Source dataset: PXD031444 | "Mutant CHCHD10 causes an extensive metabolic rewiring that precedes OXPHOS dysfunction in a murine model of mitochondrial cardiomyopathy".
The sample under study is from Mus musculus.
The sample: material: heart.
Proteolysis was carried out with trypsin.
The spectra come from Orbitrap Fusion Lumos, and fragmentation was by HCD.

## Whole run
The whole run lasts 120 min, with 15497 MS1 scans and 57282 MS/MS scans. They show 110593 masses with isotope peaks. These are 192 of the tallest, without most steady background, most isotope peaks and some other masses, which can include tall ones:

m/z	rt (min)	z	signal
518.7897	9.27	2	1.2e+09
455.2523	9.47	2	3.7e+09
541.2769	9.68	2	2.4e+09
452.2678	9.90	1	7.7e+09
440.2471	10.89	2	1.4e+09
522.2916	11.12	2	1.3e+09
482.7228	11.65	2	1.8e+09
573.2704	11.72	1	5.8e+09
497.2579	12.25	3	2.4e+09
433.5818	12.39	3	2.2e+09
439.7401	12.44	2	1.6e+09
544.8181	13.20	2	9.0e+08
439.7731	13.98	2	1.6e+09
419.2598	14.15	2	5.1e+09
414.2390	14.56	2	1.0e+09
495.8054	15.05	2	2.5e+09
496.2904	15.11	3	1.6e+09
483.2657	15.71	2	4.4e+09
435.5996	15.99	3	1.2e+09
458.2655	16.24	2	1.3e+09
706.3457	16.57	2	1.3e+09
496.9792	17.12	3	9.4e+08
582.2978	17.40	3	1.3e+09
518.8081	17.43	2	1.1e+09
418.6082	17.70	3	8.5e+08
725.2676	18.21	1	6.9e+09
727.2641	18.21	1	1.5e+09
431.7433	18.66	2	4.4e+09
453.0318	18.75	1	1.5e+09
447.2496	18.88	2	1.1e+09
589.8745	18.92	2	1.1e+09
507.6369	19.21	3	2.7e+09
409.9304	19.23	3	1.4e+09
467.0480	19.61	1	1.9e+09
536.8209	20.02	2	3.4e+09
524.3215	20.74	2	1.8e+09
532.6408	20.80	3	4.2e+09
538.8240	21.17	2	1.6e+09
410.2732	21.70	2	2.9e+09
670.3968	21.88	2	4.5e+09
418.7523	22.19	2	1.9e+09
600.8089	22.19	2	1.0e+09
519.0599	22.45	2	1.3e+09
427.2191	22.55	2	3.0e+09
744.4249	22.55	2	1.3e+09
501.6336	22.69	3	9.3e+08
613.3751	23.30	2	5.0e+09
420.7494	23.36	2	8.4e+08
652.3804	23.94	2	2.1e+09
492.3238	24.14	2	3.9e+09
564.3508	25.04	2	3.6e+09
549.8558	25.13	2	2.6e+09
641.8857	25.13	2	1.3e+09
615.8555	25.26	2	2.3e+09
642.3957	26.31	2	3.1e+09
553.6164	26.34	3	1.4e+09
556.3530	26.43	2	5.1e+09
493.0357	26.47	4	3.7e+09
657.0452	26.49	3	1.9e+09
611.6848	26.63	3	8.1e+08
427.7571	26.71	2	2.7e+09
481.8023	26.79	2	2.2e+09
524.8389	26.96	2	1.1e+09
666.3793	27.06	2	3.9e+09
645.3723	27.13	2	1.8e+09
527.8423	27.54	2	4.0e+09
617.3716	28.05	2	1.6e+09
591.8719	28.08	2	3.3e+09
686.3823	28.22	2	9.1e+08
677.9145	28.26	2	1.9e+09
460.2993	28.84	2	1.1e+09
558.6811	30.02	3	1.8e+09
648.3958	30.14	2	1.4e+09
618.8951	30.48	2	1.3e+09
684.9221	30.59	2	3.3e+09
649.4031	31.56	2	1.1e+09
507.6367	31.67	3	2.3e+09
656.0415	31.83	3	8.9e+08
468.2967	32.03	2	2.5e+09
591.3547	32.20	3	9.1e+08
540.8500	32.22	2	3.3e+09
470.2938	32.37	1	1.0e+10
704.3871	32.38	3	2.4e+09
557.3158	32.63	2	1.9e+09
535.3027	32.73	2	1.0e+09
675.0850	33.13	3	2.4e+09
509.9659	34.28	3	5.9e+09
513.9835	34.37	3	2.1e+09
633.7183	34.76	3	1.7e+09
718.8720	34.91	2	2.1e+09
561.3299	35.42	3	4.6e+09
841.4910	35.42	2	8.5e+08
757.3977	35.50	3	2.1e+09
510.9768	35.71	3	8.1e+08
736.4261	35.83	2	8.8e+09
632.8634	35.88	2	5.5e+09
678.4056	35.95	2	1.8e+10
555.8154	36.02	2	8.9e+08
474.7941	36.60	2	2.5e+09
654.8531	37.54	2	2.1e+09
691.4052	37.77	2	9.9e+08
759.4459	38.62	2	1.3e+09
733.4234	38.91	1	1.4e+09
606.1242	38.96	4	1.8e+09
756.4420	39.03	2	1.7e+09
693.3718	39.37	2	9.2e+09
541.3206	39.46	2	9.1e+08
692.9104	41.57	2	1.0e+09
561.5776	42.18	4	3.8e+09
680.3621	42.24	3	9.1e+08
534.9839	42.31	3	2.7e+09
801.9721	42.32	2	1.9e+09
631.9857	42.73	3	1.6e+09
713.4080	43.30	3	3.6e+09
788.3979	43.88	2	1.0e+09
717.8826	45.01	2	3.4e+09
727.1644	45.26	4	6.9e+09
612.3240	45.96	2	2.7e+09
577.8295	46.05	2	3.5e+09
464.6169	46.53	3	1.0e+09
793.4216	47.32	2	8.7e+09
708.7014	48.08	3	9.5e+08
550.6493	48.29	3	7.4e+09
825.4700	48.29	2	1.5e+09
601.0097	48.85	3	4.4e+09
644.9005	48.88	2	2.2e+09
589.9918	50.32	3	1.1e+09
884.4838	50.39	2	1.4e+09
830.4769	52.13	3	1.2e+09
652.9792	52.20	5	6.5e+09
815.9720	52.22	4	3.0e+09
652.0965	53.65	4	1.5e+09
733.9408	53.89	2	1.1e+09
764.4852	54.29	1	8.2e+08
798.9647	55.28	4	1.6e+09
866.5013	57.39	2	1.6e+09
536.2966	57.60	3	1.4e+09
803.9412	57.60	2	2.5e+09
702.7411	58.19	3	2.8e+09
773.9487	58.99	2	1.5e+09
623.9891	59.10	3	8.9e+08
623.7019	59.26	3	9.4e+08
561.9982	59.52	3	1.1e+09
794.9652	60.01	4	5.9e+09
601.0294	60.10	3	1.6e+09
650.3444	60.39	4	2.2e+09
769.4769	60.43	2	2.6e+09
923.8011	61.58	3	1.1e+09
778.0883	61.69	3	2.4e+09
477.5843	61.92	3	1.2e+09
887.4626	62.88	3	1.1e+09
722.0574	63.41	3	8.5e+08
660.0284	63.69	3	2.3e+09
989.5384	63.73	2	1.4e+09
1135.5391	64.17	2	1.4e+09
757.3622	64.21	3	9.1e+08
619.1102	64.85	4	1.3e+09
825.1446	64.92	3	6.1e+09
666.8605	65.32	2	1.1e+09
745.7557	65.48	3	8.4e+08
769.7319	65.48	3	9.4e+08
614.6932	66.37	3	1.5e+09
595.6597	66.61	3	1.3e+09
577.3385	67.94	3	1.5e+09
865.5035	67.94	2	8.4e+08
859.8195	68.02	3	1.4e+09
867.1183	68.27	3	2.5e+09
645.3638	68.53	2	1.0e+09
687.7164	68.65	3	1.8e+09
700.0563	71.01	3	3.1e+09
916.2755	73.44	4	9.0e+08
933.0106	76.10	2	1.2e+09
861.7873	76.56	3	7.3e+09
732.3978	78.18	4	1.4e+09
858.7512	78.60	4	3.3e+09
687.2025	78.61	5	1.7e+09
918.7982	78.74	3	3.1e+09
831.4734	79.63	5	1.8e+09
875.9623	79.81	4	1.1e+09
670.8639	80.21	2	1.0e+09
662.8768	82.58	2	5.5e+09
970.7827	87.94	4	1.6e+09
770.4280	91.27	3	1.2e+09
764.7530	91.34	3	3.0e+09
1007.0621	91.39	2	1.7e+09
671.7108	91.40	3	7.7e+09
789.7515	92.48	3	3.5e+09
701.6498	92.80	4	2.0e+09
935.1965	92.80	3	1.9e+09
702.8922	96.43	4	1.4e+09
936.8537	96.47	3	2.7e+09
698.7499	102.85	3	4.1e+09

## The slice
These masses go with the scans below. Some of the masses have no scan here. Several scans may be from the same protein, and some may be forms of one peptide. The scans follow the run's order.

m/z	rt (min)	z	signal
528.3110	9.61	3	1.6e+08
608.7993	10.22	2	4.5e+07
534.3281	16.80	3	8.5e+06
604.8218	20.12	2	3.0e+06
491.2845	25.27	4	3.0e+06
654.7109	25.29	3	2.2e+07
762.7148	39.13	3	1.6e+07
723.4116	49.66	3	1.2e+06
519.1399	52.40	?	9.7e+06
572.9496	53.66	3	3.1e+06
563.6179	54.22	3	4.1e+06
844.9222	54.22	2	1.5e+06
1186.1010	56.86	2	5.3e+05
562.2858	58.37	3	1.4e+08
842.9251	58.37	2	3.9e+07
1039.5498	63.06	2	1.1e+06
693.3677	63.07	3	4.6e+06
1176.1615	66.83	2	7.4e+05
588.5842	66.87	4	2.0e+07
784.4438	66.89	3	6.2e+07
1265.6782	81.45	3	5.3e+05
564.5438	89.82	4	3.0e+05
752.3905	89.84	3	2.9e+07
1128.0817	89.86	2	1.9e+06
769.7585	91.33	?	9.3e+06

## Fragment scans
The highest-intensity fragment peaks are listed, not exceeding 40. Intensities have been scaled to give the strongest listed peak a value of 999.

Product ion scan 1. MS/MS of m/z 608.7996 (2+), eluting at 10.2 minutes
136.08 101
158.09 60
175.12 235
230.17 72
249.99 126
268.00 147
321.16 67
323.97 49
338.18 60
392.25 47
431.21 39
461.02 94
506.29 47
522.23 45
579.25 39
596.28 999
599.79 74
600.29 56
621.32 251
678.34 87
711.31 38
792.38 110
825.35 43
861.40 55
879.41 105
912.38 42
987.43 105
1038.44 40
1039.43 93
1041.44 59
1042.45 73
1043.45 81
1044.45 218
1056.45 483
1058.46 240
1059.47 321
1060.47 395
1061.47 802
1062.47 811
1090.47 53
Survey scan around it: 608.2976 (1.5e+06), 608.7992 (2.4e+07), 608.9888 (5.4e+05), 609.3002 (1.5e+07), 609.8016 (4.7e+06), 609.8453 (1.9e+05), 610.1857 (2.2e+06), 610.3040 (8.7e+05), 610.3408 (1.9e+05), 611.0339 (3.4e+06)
Leading candidate: [TMTpro]-SNDGNSYR
Certainty: high, 99%
Source protein: NADH dehydrogenase [ubiquinone] 1 alpha subcomplex subunit 10, mitochondrial (Ndufa10, Q99LC3)
Peak identities:
136.08 101 immonium Y
158.09 60 y1-NH3
175.12 235 y1
230.17 72 ?
249.99 126 ?
268.00 147 ?
321.16 67 y2-NH3
323.97 49 ?
338.18 60 y2
392.25 47 b1
431.21 39 ?
461.02 94 ?
506.29 47 b2
522.23 45 y4-NH3
579.25 39 y5-NH3
596.28 999 y5
599.79 74 precursor-H2O++
600.29 56 precursor-NH3++
621.32 251 b3
678.34 87 b4
711.31 38 y6
792.38 110 b5
825.35 43 y7
861.40 55 b6-H2O
879.41 105 b6
912.38 42 ?
987.43 105 ?
1038.44 40 ?
1039.43 93 ?
1041.44 59 ?
1042.45 73 ?
1043.45 81 ?
1044.45 218 ?
1056.45 483 ?
1058.46 240 ?
1059.47 321 ?
1060.47 395 ?
1061.47 802 ?
1062.47 811 ?
1090.47 53 ?

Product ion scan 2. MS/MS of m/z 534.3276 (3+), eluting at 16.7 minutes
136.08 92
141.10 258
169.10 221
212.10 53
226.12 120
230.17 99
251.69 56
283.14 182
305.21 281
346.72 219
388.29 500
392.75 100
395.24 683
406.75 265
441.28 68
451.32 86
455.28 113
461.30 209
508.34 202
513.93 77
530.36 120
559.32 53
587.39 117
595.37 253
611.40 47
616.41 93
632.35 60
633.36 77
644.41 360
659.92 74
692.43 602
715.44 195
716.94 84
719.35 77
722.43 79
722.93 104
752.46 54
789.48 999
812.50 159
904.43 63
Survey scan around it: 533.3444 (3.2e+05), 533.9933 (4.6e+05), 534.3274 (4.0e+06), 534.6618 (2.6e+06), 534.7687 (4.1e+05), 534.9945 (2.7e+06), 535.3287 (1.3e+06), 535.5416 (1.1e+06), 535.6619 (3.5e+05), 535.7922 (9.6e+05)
Leading candidate: no peptide assigned

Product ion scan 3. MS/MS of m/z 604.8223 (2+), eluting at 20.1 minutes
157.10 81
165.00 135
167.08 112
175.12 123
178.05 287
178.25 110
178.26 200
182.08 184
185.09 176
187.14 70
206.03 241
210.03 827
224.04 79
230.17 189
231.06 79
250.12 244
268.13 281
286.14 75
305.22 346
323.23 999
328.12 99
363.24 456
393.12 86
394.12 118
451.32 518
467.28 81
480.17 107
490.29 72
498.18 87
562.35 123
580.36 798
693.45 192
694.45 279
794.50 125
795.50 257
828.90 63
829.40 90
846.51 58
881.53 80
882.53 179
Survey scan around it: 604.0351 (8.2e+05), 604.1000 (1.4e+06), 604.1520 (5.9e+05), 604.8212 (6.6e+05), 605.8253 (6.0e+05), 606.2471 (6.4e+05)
Leading candidate: DDPSTIEK[TMTpro]
Certainty: high, 99%
Source protein: Cell division control protein 42 homolog (Cdc42, P60766)
Peak identities:
157.10 81 ?
165.00 135 ?
167.08 112 ?
175.12 123 ?
178.05 287 ?
178.25 110 ?
178.26 200 ?
182.08 184 ?
185.09 176 ?
187.14 70 ?
206.03 241 ?
210.03 827 ?
224.04 79 ?
230.17 189 ?
231.06 79 b2
250.12 244 ?
268.13 281 int PST-H2O
286.14 75 int PST
305.22 346 whole tag
323.23 999 ?
328.12 99 b3
363.24 456 ?
393.12 86 ?
394.12 118 ?
451.32 518 y1
467.28 81 ?
480.17 107 ?
490.29 72 ?
498.18 87 b5-H2O
562.35 123 y2-H2O
580.36 798 y2
693.45 192 y3
694.45 279 ?
794.50 125 y4
795.50 257 ?
828.90 63 ?
829.40 90 ?
846.51 58 ?
881.53 80 y5
882.53 179 ?

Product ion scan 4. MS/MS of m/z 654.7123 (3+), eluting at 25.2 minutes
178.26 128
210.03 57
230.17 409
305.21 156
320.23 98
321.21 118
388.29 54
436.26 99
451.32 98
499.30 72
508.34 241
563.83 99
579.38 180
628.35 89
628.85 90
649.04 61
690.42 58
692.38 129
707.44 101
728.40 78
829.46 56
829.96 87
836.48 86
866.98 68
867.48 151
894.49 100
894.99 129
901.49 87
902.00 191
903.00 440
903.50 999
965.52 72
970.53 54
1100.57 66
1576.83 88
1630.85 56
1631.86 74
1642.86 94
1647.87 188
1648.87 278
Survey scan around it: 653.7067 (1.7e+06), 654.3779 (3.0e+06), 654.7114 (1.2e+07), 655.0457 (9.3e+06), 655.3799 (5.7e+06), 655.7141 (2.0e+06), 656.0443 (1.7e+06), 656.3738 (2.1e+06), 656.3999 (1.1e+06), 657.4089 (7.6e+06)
Leading candidate: [TMTpro]-MK[TMTpro]EEEQAGK[TMTpro]
Certainty: high, 99%
Source protein: RWD domain-containing protein 1 (Rwdd1, Q9CQK7)
Peak identities:
178.26 128 ?
210.03 57 ?
230.17 409 ?
305.21 156 whole tag
320.23 98 ?
321.21 118 ?
388.29 54 ?
436.26 99 b1
451.32 98 y1
499.30 72 b3++
508.34 241 y2
563.83 99 b4++
579.38 180 y3
628.35 89 b5++
628.85 90 b5++ isotope
649.04 61 precursor-NH3+++
690.42 58 y4-NH3
692.38 129 b6++
707.44 101 y4
728.40 78 ?
829.46 56 ?
829.96 87 ?
836.48 86 y5
866.98 68 ?
867.48 151 ?
894.49 100 ?
894.99 129 ?
901.49 87 ?
902.00 191 ?
903.00 440 ?
903.50 999 ?
965.52 72 y6
970.53 54 ?
1100.57 66 ?
1576.83 88 ?
1630.85 56 ?
1631.86 74 ?
1642.86 94 ?
1647.87 188 ?
1648.87 278 ?

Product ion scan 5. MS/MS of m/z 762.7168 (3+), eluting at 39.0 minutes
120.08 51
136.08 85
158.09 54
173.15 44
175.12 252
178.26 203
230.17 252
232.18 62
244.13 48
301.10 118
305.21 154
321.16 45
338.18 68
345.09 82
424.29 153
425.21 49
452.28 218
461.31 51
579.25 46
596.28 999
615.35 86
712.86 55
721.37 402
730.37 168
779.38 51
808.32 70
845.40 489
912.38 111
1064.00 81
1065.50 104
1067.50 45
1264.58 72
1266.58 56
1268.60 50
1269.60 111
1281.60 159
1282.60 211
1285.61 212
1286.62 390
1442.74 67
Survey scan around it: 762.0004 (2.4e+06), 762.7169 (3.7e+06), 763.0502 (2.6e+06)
Against scan 1, this peptide measures about 1069.54 Da heavier. Shared peaks include scan 1's y1, y2 and y5.
Leading candidate: [TMTpro]-FYDDPK[TMTpro]SNDGNSYR
Certainty: high, 99%
Source protein: NADH dehydrogenase [ubiquinone] 1 alpha subcomplex subunit 10, mitochondrial (Ndufa10, Q99LC3)
Peak identities:
120.08 51 immonium F
136.08 85 immonium Y
158.09 54 y1-NH3
173.15 44 ?
175.12 252 y1
178.26 203 ?
230.17 252 ?
232.18 62 ?
244.13 48 ?
301.10 118 ?
305.21 154 whole tag
321.16 45 y2-NH3
338.18 68 y2
345.09 82 ?
424.29 153 a1
425.21 49 y3
452.28 218 b1
461.31 51 ?
579.25 46 y5-NH3
596.28 999 y5
615.35 86 b2
712.86 55 y10-NH3++
721.37 402 y10++
730.37 168 b3
779.38 51 ?
808.32 70 y7-NH3
845.40 489 b4
912.38 111 y8
1064.00 81 ?
1065.50 104 ?
1067.50 45 ?
1264.58 72 ?
1266.58 56 ?
1268.60 50 ?
1269.60 111 ?
1281.60 159 ?
1282.60 211 ?
1285.61 212 ?
1286.62 390 ?
1442.74 67 ?

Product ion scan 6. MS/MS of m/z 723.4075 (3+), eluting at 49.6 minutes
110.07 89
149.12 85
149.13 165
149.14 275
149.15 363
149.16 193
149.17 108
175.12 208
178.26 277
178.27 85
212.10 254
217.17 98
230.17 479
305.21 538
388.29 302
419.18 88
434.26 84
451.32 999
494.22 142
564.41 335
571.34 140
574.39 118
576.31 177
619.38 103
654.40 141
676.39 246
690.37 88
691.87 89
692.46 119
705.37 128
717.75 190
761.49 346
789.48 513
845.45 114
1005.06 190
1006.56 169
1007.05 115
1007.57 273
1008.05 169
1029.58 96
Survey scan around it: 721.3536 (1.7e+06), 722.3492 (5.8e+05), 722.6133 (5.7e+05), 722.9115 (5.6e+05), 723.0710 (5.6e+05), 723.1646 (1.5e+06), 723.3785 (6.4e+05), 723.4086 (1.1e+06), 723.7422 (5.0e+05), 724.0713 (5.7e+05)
Leading candidate: K[TMTpro]GEGLPNFDNNNIK[TMTpro]
Certainty: medium, 75%
Source protein: DnaJ homolog subfamily B member 11 (Dnajb11, Q99KV1), if the peptide is right
Peak identities:
110.07 89 ?
149.12 85 ?
149.13 165 ?
149.14 275 ?
149.15 363 ?
149.16 193 ?
149.17 108 ?
175.12 208 ?
178.26 277 ?
178.27 85 ?
212.10 254 ?
217.17 98 ?
230.17 479 ?
305.21 538 whole tag
388.29 302 ?
419.18 88 ?
434.26 84 ?
451.32 999 y1
494.22 142 ?
564.41 335 y2
571.34 140 ?
574.39 118 ?
576.31 177 y7-NH3++
619.38 103 b3
654.40 141 ?
676.39 246 b4
690.37 88 y9++
691.87 89 ?
692.46 119 ?
705.37 128 ?
717.75 190 ?
761.49 346 a5
789.48 513 b5
845.45 114 ?
1005.06 190 ?
1006.56 169 ?
1007.05 115 ?
1007.57 273 ?
1008.05 169 ?
1029.58 96 ?

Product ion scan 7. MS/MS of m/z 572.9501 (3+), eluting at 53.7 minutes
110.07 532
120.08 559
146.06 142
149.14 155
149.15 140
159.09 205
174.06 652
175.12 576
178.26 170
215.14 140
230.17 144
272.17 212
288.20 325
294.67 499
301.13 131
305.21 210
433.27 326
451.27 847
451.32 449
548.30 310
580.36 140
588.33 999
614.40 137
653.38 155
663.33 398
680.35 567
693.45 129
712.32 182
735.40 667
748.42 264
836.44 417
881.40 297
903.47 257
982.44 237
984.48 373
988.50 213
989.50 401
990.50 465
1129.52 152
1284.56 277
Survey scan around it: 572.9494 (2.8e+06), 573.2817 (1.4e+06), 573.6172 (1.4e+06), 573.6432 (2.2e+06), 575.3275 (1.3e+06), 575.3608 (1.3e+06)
Leading candidate: [TMTpro]-QDDW[Dioxidation]TFHYLR
Certainty: fairly high, 90%
Source protein: NADH dehydrogenase [ubiquinone] 1 alpha subcomplex subunit 10, mitochondrial (Ndufa10, Q99LC3)
Peak identities:
110.07 532 immonium H
120.08 559 immonium F
146.06 142 ?
149.14 155 ?
149.15 140 ?
159.09 205 immonium W
174.06 652 ?
175.12 576 y1
178.26 170 ?
215.14 140 ?
230.17 144 ?
272.17 212 ?
288.20 325 y2
294.67 499 y4++
301.13 131 int HY
305.21 210 whole tag
433.27 326 b1
451.27 847 y3
451.32 449 ?
548.30 310 b2
580.36 140 ?
588.33 999 y4
614.40 137 ?
653.38 155 ?
663.33 398 b3
680.35 567 ?
693.45 129 ?
712.32 182 ?
735.40 667 y5
748.42 264 ?
836.44 417 y6
881.40 297 b4
903.47 257 ?
982.44 237 b5
984.48 373 ?
988.50 213 ?
989.50 401 ?
990.50 465 ?
1129.52 152 b6
1284.56 277 y9

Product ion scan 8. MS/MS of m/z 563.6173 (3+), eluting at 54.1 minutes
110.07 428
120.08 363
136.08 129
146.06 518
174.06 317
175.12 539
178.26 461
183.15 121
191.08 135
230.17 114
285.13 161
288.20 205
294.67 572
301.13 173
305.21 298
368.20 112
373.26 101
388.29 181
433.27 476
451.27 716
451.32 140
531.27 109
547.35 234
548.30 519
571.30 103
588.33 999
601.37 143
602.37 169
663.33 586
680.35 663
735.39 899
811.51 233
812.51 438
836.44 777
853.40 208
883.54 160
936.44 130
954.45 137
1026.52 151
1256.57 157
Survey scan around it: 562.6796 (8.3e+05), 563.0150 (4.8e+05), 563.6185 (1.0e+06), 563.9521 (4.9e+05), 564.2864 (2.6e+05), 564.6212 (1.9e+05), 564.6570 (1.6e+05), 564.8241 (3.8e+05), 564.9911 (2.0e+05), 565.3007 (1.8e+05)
Relative to scan 7, the neutral mass is about 28.00 Da lighter. Shared peaks include scan 7's b3, y1, y2, y3, y4, y4++, y5 and y6. Shifted by that mass: that scan's b4 to 853.40, b5 to 954.45, y9 to 1256.57.
Leading candidate: [TMTpro]-QDDW[Trp->Kynurenin]TFHYLR
Certainty: fairly high, 90%
Source protein: NADH dehydrogenase [ubiquinone] 1 alpha subcomplex subunit 10, mitochondrial (Ndufa10, Q99LC3)
Peak identities:
110.07 428 immonium H
120.08 363 immonium F
136.08 129 immonium Y
146.06 518 ?
174.06 317 ?
175.12 539 y1
178.26 461 ?
183.15 121 ?
191.08 135 ?
230.17 114 ?
285.13 161 int FH
288.20 205 y2
294.67 572 y4++
301.13 173 int HY
305.21 298 whole tag
368.20 112 y5++
373.26 101 ?
388.29 181 ?
433.27 476 b1
451.27 716 y3
451.32 140 ?
531.27 109 b2-NH3
547.35 234 ?
548.30 519 b2
571.30 103 y4-NH3
588.33 999 y4
601.37 143 ?
602.37 169 ?
663.33 586 b3
680.35 663 ?
735.39 899 y5
811.51 233 ?
812.51 438 ?
836.44 777 y6
853.40 208 b4
883.54 160 ?
936.44 130 b5-H2O
954.45 137 b5
1026.52 151 y7
1256.57 157 y9

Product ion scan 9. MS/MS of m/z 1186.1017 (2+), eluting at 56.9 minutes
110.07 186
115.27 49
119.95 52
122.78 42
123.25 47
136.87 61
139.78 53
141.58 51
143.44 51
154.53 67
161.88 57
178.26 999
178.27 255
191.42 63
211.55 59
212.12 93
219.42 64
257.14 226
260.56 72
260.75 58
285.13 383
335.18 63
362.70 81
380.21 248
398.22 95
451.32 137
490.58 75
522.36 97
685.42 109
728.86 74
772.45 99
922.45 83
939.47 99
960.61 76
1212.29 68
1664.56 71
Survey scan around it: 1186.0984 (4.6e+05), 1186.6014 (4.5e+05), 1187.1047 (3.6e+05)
Leading candidate: HFIEQGINVC[Carbamidomethyl]LC[Carbamidomethyl]QSYAK[TMTpro]
Certainty: fairly high, 90%
Source protein: Aspartate aminotransferase, mitochondrial (Got2, P05202)
Peak identities:
110.07 186 immonium H
115.27 49 ?
119.95 52 ?
122.78 42 ?
123.25 47 ?
136.87 61 ?
139.78 53 ?
141.58 51 ?
143.44 51 ?
154.53 67 ?
161.88 57 ?
178.26 999 ?
178.27 255 ?
191.42 63 ?
211.55 59 ?
212.12 93 ?
219.42 64 ?
257.14 226 a2
260.56 72 ?
260.75 58 ?
285.13 383 b2
335.18 63 ?
362.70 81 ?
380.21 248 b3-H2O
398.22 95 b3
451.32 137 y1
490.58 75 ?
522.36 97 y2
685.42 109 y3
728.86 74 ?
772.45 99 y4
922.45 83 b8-NH3
939.47 99 b8
960.61 76 ?
1212.29 68 ?
1664.56 71 ?

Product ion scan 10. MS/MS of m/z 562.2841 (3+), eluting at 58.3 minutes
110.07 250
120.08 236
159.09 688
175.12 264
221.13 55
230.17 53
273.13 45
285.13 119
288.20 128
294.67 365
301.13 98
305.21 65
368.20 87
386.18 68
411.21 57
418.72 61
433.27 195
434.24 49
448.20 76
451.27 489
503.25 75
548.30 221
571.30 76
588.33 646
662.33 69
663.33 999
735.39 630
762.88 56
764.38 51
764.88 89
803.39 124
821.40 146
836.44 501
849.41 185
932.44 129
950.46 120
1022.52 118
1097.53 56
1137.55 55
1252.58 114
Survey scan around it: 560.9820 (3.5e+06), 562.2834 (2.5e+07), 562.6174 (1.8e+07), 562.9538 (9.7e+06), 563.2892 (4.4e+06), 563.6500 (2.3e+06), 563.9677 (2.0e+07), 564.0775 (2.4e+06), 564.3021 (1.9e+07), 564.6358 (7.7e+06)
Relative to scan 8, the neutral mass is about 4.00 Da lighter. Recurring here: that scan's y1, y2, y3, y4, y4++, y5, y5++ and y6. Moved by the same mass: that scan's b4 to 849.41, b5 to 950.46, y7 to 1022.52, y9 to 1252.58.
Leading candidate: [TMTpro]-QDDWTFHYLR
Certainty: high, 99%
Source protein: NADH dehydrogenase [ubiquinone] 1 alpha subcomplex subunit 10, mitochondrial (Ndufa10, Q99LC3)
Peak identities:
110.07 250 immonium H
120.08 236 immonium F
159.09 688 immonium W
175.12 264 y1
221.13 55 ?
230.17 53 ?
273.13 45 int HY-CO
285.13 119 int FH
288.20 128 y2
294.67 365 y4++
301.13 98 int HY
305.21 65 whole tag
368.20 87 y5++
386.18 68 int TFH
411.21 57 ?
418.72 61 y6++
433.27 195 b1
434.24 49 y3-NH3
448.20 76 int FHY
451.27 489 y3
503.25 75 y7-NH3++
548.30 221 b2
571.30 76 y4-NH3
588.33 646 y4
662.33 69 ?
663.33 999 b3
735.39 630 y5
762.88 56 ?
764.38 51 ?
764.88 89 ?
803.39 124 ?
821.40 146 ?
836.44 501 y6
849.41 185 b4
932.44 129 b5-H2O
950.46 120 b5
1022.52 118 y7
1097.53 56 b6
1137.55 55 y8
1252.58 114 y9

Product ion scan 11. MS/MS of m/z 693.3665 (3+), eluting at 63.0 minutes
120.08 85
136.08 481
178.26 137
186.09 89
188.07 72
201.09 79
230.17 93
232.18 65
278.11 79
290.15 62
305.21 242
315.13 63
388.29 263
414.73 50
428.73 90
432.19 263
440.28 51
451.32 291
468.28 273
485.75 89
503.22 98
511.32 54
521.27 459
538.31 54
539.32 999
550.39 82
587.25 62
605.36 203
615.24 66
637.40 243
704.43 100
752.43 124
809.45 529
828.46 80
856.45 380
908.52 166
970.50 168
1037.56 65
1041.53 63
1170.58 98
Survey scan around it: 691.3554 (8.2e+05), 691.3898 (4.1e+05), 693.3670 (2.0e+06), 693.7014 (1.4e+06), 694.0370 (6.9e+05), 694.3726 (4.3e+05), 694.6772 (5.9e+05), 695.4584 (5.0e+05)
Leading candidate: [TMTpro]-YAPGYNAEVGDK[TMTpro]W
Certainty: high, 99%
Source protein: NADH dehydrogenase [ubiquinone] 1 alpha subcomplex subunit 10, mitochondrial (Ndufa10, Q99LC3)
Peak identities:
120.08 85 ?
136.08 481 immonium Y
178.26 137 ?
186.09 89 int NA
188.07 72 ?
201.09 79 int AE
230.17 93 ?
232.18 65 ?
278.11 79 int YN
290.15 62 ?
305.21 242 whole tag
315.13 63 int NAE
388.29 263 ?
414.73 50 ?
428.73 90 ?
432.19 263 int PGYN
440.28 51 a1
451.32 291 ?
468.28 273 b1
485.75 89 ?
503.22 98 int PGYNA
511.32 54 a2
521.27 459 ?
538.31 54 ?
539.32 999 b2
550.39 82 ?
587.25 62 ?
605.36 203 int GDK[TMTpro]
615.24 66 ?
637.40 243 y2
704.43 100 int VGDK[TMTpro]
752.43 124 y3
809.45 529 y4
828.46 80 a5
856.45 380 b5
908.52 166 y5
970.50 168 b6
1037.56 65 y6
1041.53 63 b7
1170.58 98 b8

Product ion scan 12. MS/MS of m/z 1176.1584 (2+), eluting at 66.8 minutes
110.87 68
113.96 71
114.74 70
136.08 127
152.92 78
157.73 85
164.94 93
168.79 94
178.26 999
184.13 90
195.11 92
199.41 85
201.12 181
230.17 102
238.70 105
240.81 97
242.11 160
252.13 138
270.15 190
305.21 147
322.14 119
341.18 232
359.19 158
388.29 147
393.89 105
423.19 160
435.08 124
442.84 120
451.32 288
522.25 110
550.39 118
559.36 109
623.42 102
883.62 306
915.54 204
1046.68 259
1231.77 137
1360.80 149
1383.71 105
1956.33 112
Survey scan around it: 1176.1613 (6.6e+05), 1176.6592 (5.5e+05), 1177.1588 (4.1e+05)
Leading candidate: VTSAYLQDIENAYK[TMTpro]K[TMTpro]
Certainty: high, 99%
Source protein: NADH dehydrogenase [ubiquinone] 1 alpha subcomplex subunit 10, mitochondrial (Ndufa10, Q99LC3)
Peak identities:
110.87 68 ?
113.96 71 ?
114.74 70 ?
136.08 127 immonium Y
152.92 78 ?
157.73 85 ?
164.94 93 ?
168.79 94 ?
178.26 999 ?
184.13 90 ?
195.11 92 ?
199.41 85 ?
201.12 181 b2
230.17 102 ?
238.70 105 ?
240.81 97 ?
242.11 160 ?
252.13 138 ?
270.15 190 b3-H2O
305.21 147 whole tag
322.14 119 int SAY
341.18 232 b4-H2O
359.19 158 b4
388.29 147 ?
393.89 105 ?
423.19 160 int TSAY
435.08 124 ?
442.84 120 ?
451.32 288 y1
522.25 110 b5
550.39 118 ?
559.36 109 ?
623.42 102 ?
883.62 306 y2
915.54 204 y10++
1046.68 259 y3
1231.77 137 y5
1360.80 149 y6
1383.71 105 ?
1956.33 112 ?

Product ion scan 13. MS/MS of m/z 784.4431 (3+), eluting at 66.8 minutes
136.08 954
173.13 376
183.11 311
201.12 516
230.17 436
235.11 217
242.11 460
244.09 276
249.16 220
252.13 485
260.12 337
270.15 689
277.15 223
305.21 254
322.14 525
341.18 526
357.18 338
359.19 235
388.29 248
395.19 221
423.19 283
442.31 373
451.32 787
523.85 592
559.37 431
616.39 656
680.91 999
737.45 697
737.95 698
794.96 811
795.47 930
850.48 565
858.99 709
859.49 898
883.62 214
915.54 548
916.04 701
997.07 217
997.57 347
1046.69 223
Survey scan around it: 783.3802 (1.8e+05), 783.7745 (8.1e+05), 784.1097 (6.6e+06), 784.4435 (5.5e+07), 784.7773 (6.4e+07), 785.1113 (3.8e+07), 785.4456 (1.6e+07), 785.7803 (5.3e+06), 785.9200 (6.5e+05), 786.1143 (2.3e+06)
Same neutral mass as scan 12, at another charge and at about the same time. The peaks in common include scan 12's b2, b4, y1, y2, y3 and y10++.
Leading candidate: VTSAYLQDIENAYK[TMTpro]K[TMTpro]
Certainty: high, 99%
Source protein: NADH dehydrogenase [ubiquinone] 1 alpha subcomplex subunit 10, mitochondrial (Ndufa10, Q99LC3)
Peak identities:
136.08 954 immonium Y
173.13 376 a2
183.11 311 b2-H2O
201.12 516 b2
230.17 436 ?
235.11 217 int AY
242.11 460 int TSA-H2O
244.09 276 int QD
249.16 220 int YL-CO
252.13 485 ?
260.12 337 int TSA
270.15 689 b3-H2O
277.15 223 int YL
305.21 254 whole tag
322.14 525 int SAY
341.18 526 b4-H2O
357.18 338 int LQD
359.19 235 b4
388.29 248 ?
395.19 221 ?
423.19 283 int TSAY
442.31 373 y2++
451.32 787 y1
523.85 592 y3++
559.37 431 y4++
616.39 656 y5++
680.91 999 y6++
737.45 697 y7++
737.95 698 y7++ isotope
794.96 811 y8++
795.47 930 y8++ isotope
850.48 565 y9-NH3++
858.99 709 y9++
859.49 898 y9++ isotope
883.62 214 y2
915.54 548 y10++
916.04 701 y10++ isotope
997.07 217 y11++
997.57 347 y11++ isotope
1046.69 223 y3

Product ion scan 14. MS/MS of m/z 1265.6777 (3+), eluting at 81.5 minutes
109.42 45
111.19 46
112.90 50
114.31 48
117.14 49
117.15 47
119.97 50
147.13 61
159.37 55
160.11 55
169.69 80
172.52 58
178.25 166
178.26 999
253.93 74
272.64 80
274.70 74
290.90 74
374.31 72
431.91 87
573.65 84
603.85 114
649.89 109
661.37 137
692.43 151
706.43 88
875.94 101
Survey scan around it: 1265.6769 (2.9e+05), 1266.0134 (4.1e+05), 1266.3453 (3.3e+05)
Leading candidate: [TMTpro]-K[TMTpro]LEFDGLYITEQPSEDDIK[TMTpro]GQWDR
Certainty: low, 60%
Source protein: Ryanodine receptor 2 (Ryr2, E9Q401) (or a close relative), if the peptide is right
Peak identities:
109.42 45 ?
111.19 46 ?
112.90 50 ?
114.31 48 ?
117.14 49 ?
117.15 47 ?
119.97 50 ?
147.13 61 ?
159.37 55 ?
160.11 55 ?
169.69 80 ?
172.52 58 ?
178.25 166 ?
178.26 999 ?
253.93 74 ?
272.64 80 ?
274.70 74 ?
290.90 74 ?
374.31 72 ?
431.91 87 ?
573.65 84 ?
603.85 114 y7++
649.89 109 b6++
661.37 137 y8++
692.43 151 ?
706.43 88 b7++
875.94 101 ?

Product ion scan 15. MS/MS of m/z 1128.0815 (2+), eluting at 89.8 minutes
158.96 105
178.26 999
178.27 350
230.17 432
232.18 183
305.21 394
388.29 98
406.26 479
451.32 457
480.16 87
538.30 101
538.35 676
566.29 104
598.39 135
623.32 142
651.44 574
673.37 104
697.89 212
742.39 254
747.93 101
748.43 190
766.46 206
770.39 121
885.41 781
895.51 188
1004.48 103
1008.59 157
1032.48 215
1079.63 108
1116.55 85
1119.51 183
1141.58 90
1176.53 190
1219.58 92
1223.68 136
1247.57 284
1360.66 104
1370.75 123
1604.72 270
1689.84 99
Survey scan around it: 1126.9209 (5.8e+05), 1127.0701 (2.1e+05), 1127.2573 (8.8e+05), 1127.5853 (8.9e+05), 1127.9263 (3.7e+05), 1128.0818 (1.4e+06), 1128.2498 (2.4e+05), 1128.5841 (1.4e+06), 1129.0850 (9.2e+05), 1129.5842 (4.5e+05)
Leading candidate: [TMTpro]-TC[Carbamidomethyl]GFDFSGALEDISK[TMTpro]
Certainty: high, 99%
Source protein: Aspartate aminotransferase, mitochondrial (Got2, P05202)
Peak identities:
158.96 105 ?
178.26 999 ?
178.27 350 ?
230.17 432 ?
232.18 183 ?
305.21 394 whole tag
388.29 98 ?
406.26 479 b1
451.32 457 y1
480.16 87 int C[Carbamidomethyl]GFD
538.30 101 a2
538.35 676 y2
566.29 104 b2
598.39 135 ?
623.32 142 b3
651.44 574 y3
673.37 104 ?
697.89 212 ?
742.39 254 a4
747.93 101 ?
748.43 190 ?
766.46 206 y4
770.39 121 b4
885.41 781 b5
895.51 188 y5
1004.48 103 a6
1008.59 157 y6
1032.48 215 b6
1079.63 108 y7
1116.55 85 ?
1119.51 183 b7
1141.58 90 ?
1176.53 190 b8
1219.58 92 a9
1223.68 136 y9
1247.57 284 b9
1360.66 104 b10
1370.75 123 y10
1604.72 270 b12
1689.84 99 ?

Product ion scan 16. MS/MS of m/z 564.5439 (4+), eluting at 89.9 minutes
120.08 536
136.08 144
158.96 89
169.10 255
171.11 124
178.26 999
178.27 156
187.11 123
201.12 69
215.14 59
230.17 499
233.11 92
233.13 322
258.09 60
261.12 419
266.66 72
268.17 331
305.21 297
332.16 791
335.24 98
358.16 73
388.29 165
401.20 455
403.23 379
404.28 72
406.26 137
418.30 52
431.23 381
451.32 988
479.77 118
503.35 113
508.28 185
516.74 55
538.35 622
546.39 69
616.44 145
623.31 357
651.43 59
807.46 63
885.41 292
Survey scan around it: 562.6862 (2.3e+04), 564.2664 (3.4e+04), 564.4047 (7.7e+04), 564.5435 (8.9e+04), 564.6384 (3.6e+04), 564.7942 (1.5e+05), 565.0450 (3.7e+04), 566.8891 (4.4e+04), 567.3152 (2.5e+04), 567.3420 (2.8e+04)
The same neutral mass as scan 15, at another charge and at about the same time. Shared peaks include scan 15's b1, b3, b5, y1, y2 and y3.
Leading candidate: [TMTpro]-TC[Carbamidomethyl]GFDFSGALEDISK[TMTpro]
Certainty: fairly high, 90%
Source protein: Aspartate aminotransferase, mitochondrial (Got2, P05202)
Peak identities:
120.08 536 immonium F
136.08 144 ?
158.96 89 ?
169.10 255 ?
171.11 124 ?
178.26 999 ?
178.27 156 ?
187.11 123 ?
201.12 69 ?
215.14 59 ?
230.17 499 ?
233.11 92 ?
233.13 322 ?
258.09 60 ?
261.12 419 ?
266.66 72 ?
268.17 331 ?
305.21 297 whole tag
332.16 791 ?
335.24 98 ?
358.16 73 int LED
388.29 165 ?
401.20 455 ?
403.23 379 ?
404.28 72 ?
406.26 137 b1
418.30 52 ?
431.23 381 ?
451.32 988 y1
479.77 118 ?
503.35 113 ?
508.28 185 ?
516.74 55 ?
538.35 622 y2
546.39 69 ?
616.44 145 ?
623.31 357 b3
651.43 59 y3
807.46 63 ?
885.41 292 b5

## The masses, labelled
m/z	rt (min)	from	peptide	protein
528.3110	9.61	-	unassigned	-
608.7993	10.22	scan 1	[TMTpro]-SNDGNSYR	Ndufa10
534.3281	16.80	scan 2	unassigned	-
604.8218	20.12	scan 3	DDPSTIEK[TMTpro]	Cdc42
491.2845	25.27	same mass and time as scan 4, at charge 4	[TMTpro]-MK[TMTpro]EEEQAGK[TMTpro]	Rwdd1
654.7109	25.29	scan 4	[TMTpro]-MK[TMTpro]EEEQAGK[TMTpro]	Rwdd1
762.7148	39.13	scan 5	[TMTpro]-FYDDPK[TMTpro]SNDGNSYR	Ndufa10
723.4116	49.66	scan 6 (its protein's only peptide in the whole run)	K[TMTpro]GEGLPNFDNNNIK[TMTpro] (uncertain)	Dnajb11, if the peptide is right (rests on one peptide)
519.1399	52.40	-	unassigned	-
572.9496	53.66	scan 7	[TMTpro]-QDDW[Dioxidation]TFHYLR	Ndufa10
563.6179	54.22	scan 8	[TMTpro]-QDDW[Trp->Kynurenin]TFHYLR	Ndufa10
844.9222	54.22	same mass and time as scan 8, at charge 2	[TMTpro]-QDDW[Trp->Kynurenin]TFHYLR	Ndufa10
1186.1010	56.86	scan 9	HFIEQGINVC[Carbamidomethyl]LC[Carbamidomethyl]QSYAK[TMTpro]	Got2
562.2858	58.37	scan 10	[TMTpro]-QDDWTFHYLR	Ndufa10
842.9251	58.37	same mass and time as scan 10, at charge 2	[TMTpro]-QDDWTFHYLR	Ndufa10
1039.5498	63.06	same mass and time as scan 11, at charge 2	[TMTpro]-YAPGYNAEVGDK[TMTpro]W	Ndufa10
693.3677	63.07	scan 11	[TMTpro]-YAPGYNAEVGDK[TMTpro]W	Ndufa10
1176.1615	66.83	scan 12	VTSAYLQDIENAYK[TMTpro]K[TMTpro]	Ndufa10
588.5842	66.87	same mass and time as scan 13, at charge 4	VTSAYLQDIENAYK[TMTpro]K[TMTpro]	Ndufa10
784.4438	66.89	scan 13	VTSAYLQDIENAYK[TMTpro]K[TMTpro]	Ndufa10
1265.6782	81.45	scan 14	[TMTpro]-K[TMTpro]LEFDGLYITEQPSEDDIK[TMTpro]GQWDR (uncertain)	Ryr2 (or a close relative), if the peptide is right
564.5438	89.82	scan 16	[TMTpro]-TC[Carbamidomethyl]GFDFSGALEDISK[TMTpro]	Got2
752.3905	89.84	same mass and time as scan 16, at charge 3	[TMTpro]-TC[Carbamidomethyl]GFDFSGALEDISK[TMTpro]	Got2
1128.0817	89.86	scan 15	[TMTpro]-TC[Carbamidomethyl]GFDFSGALEDISK[TMTpro]	Got2
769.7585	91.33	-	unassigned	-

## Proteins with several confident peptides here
- Scans 1, 5, 7, 8, 10, 11, 12 and 13: 5 peptides of NADH dehydrogenase [ubiquinone] 1 alpha subcomplex subunit 10, mitochondrial (Ndufa10, Q99LC3). These scans cover residues 117-130, 229-243, 286-295 and 339-351 of its 355 residues.
- Scans 9, 15 and 16: 2 peptides of Aspartate aminotransferase, mitochondrial (Got2, P05202). These scans cover residues 186-200 and 263-279 of its 430 residues.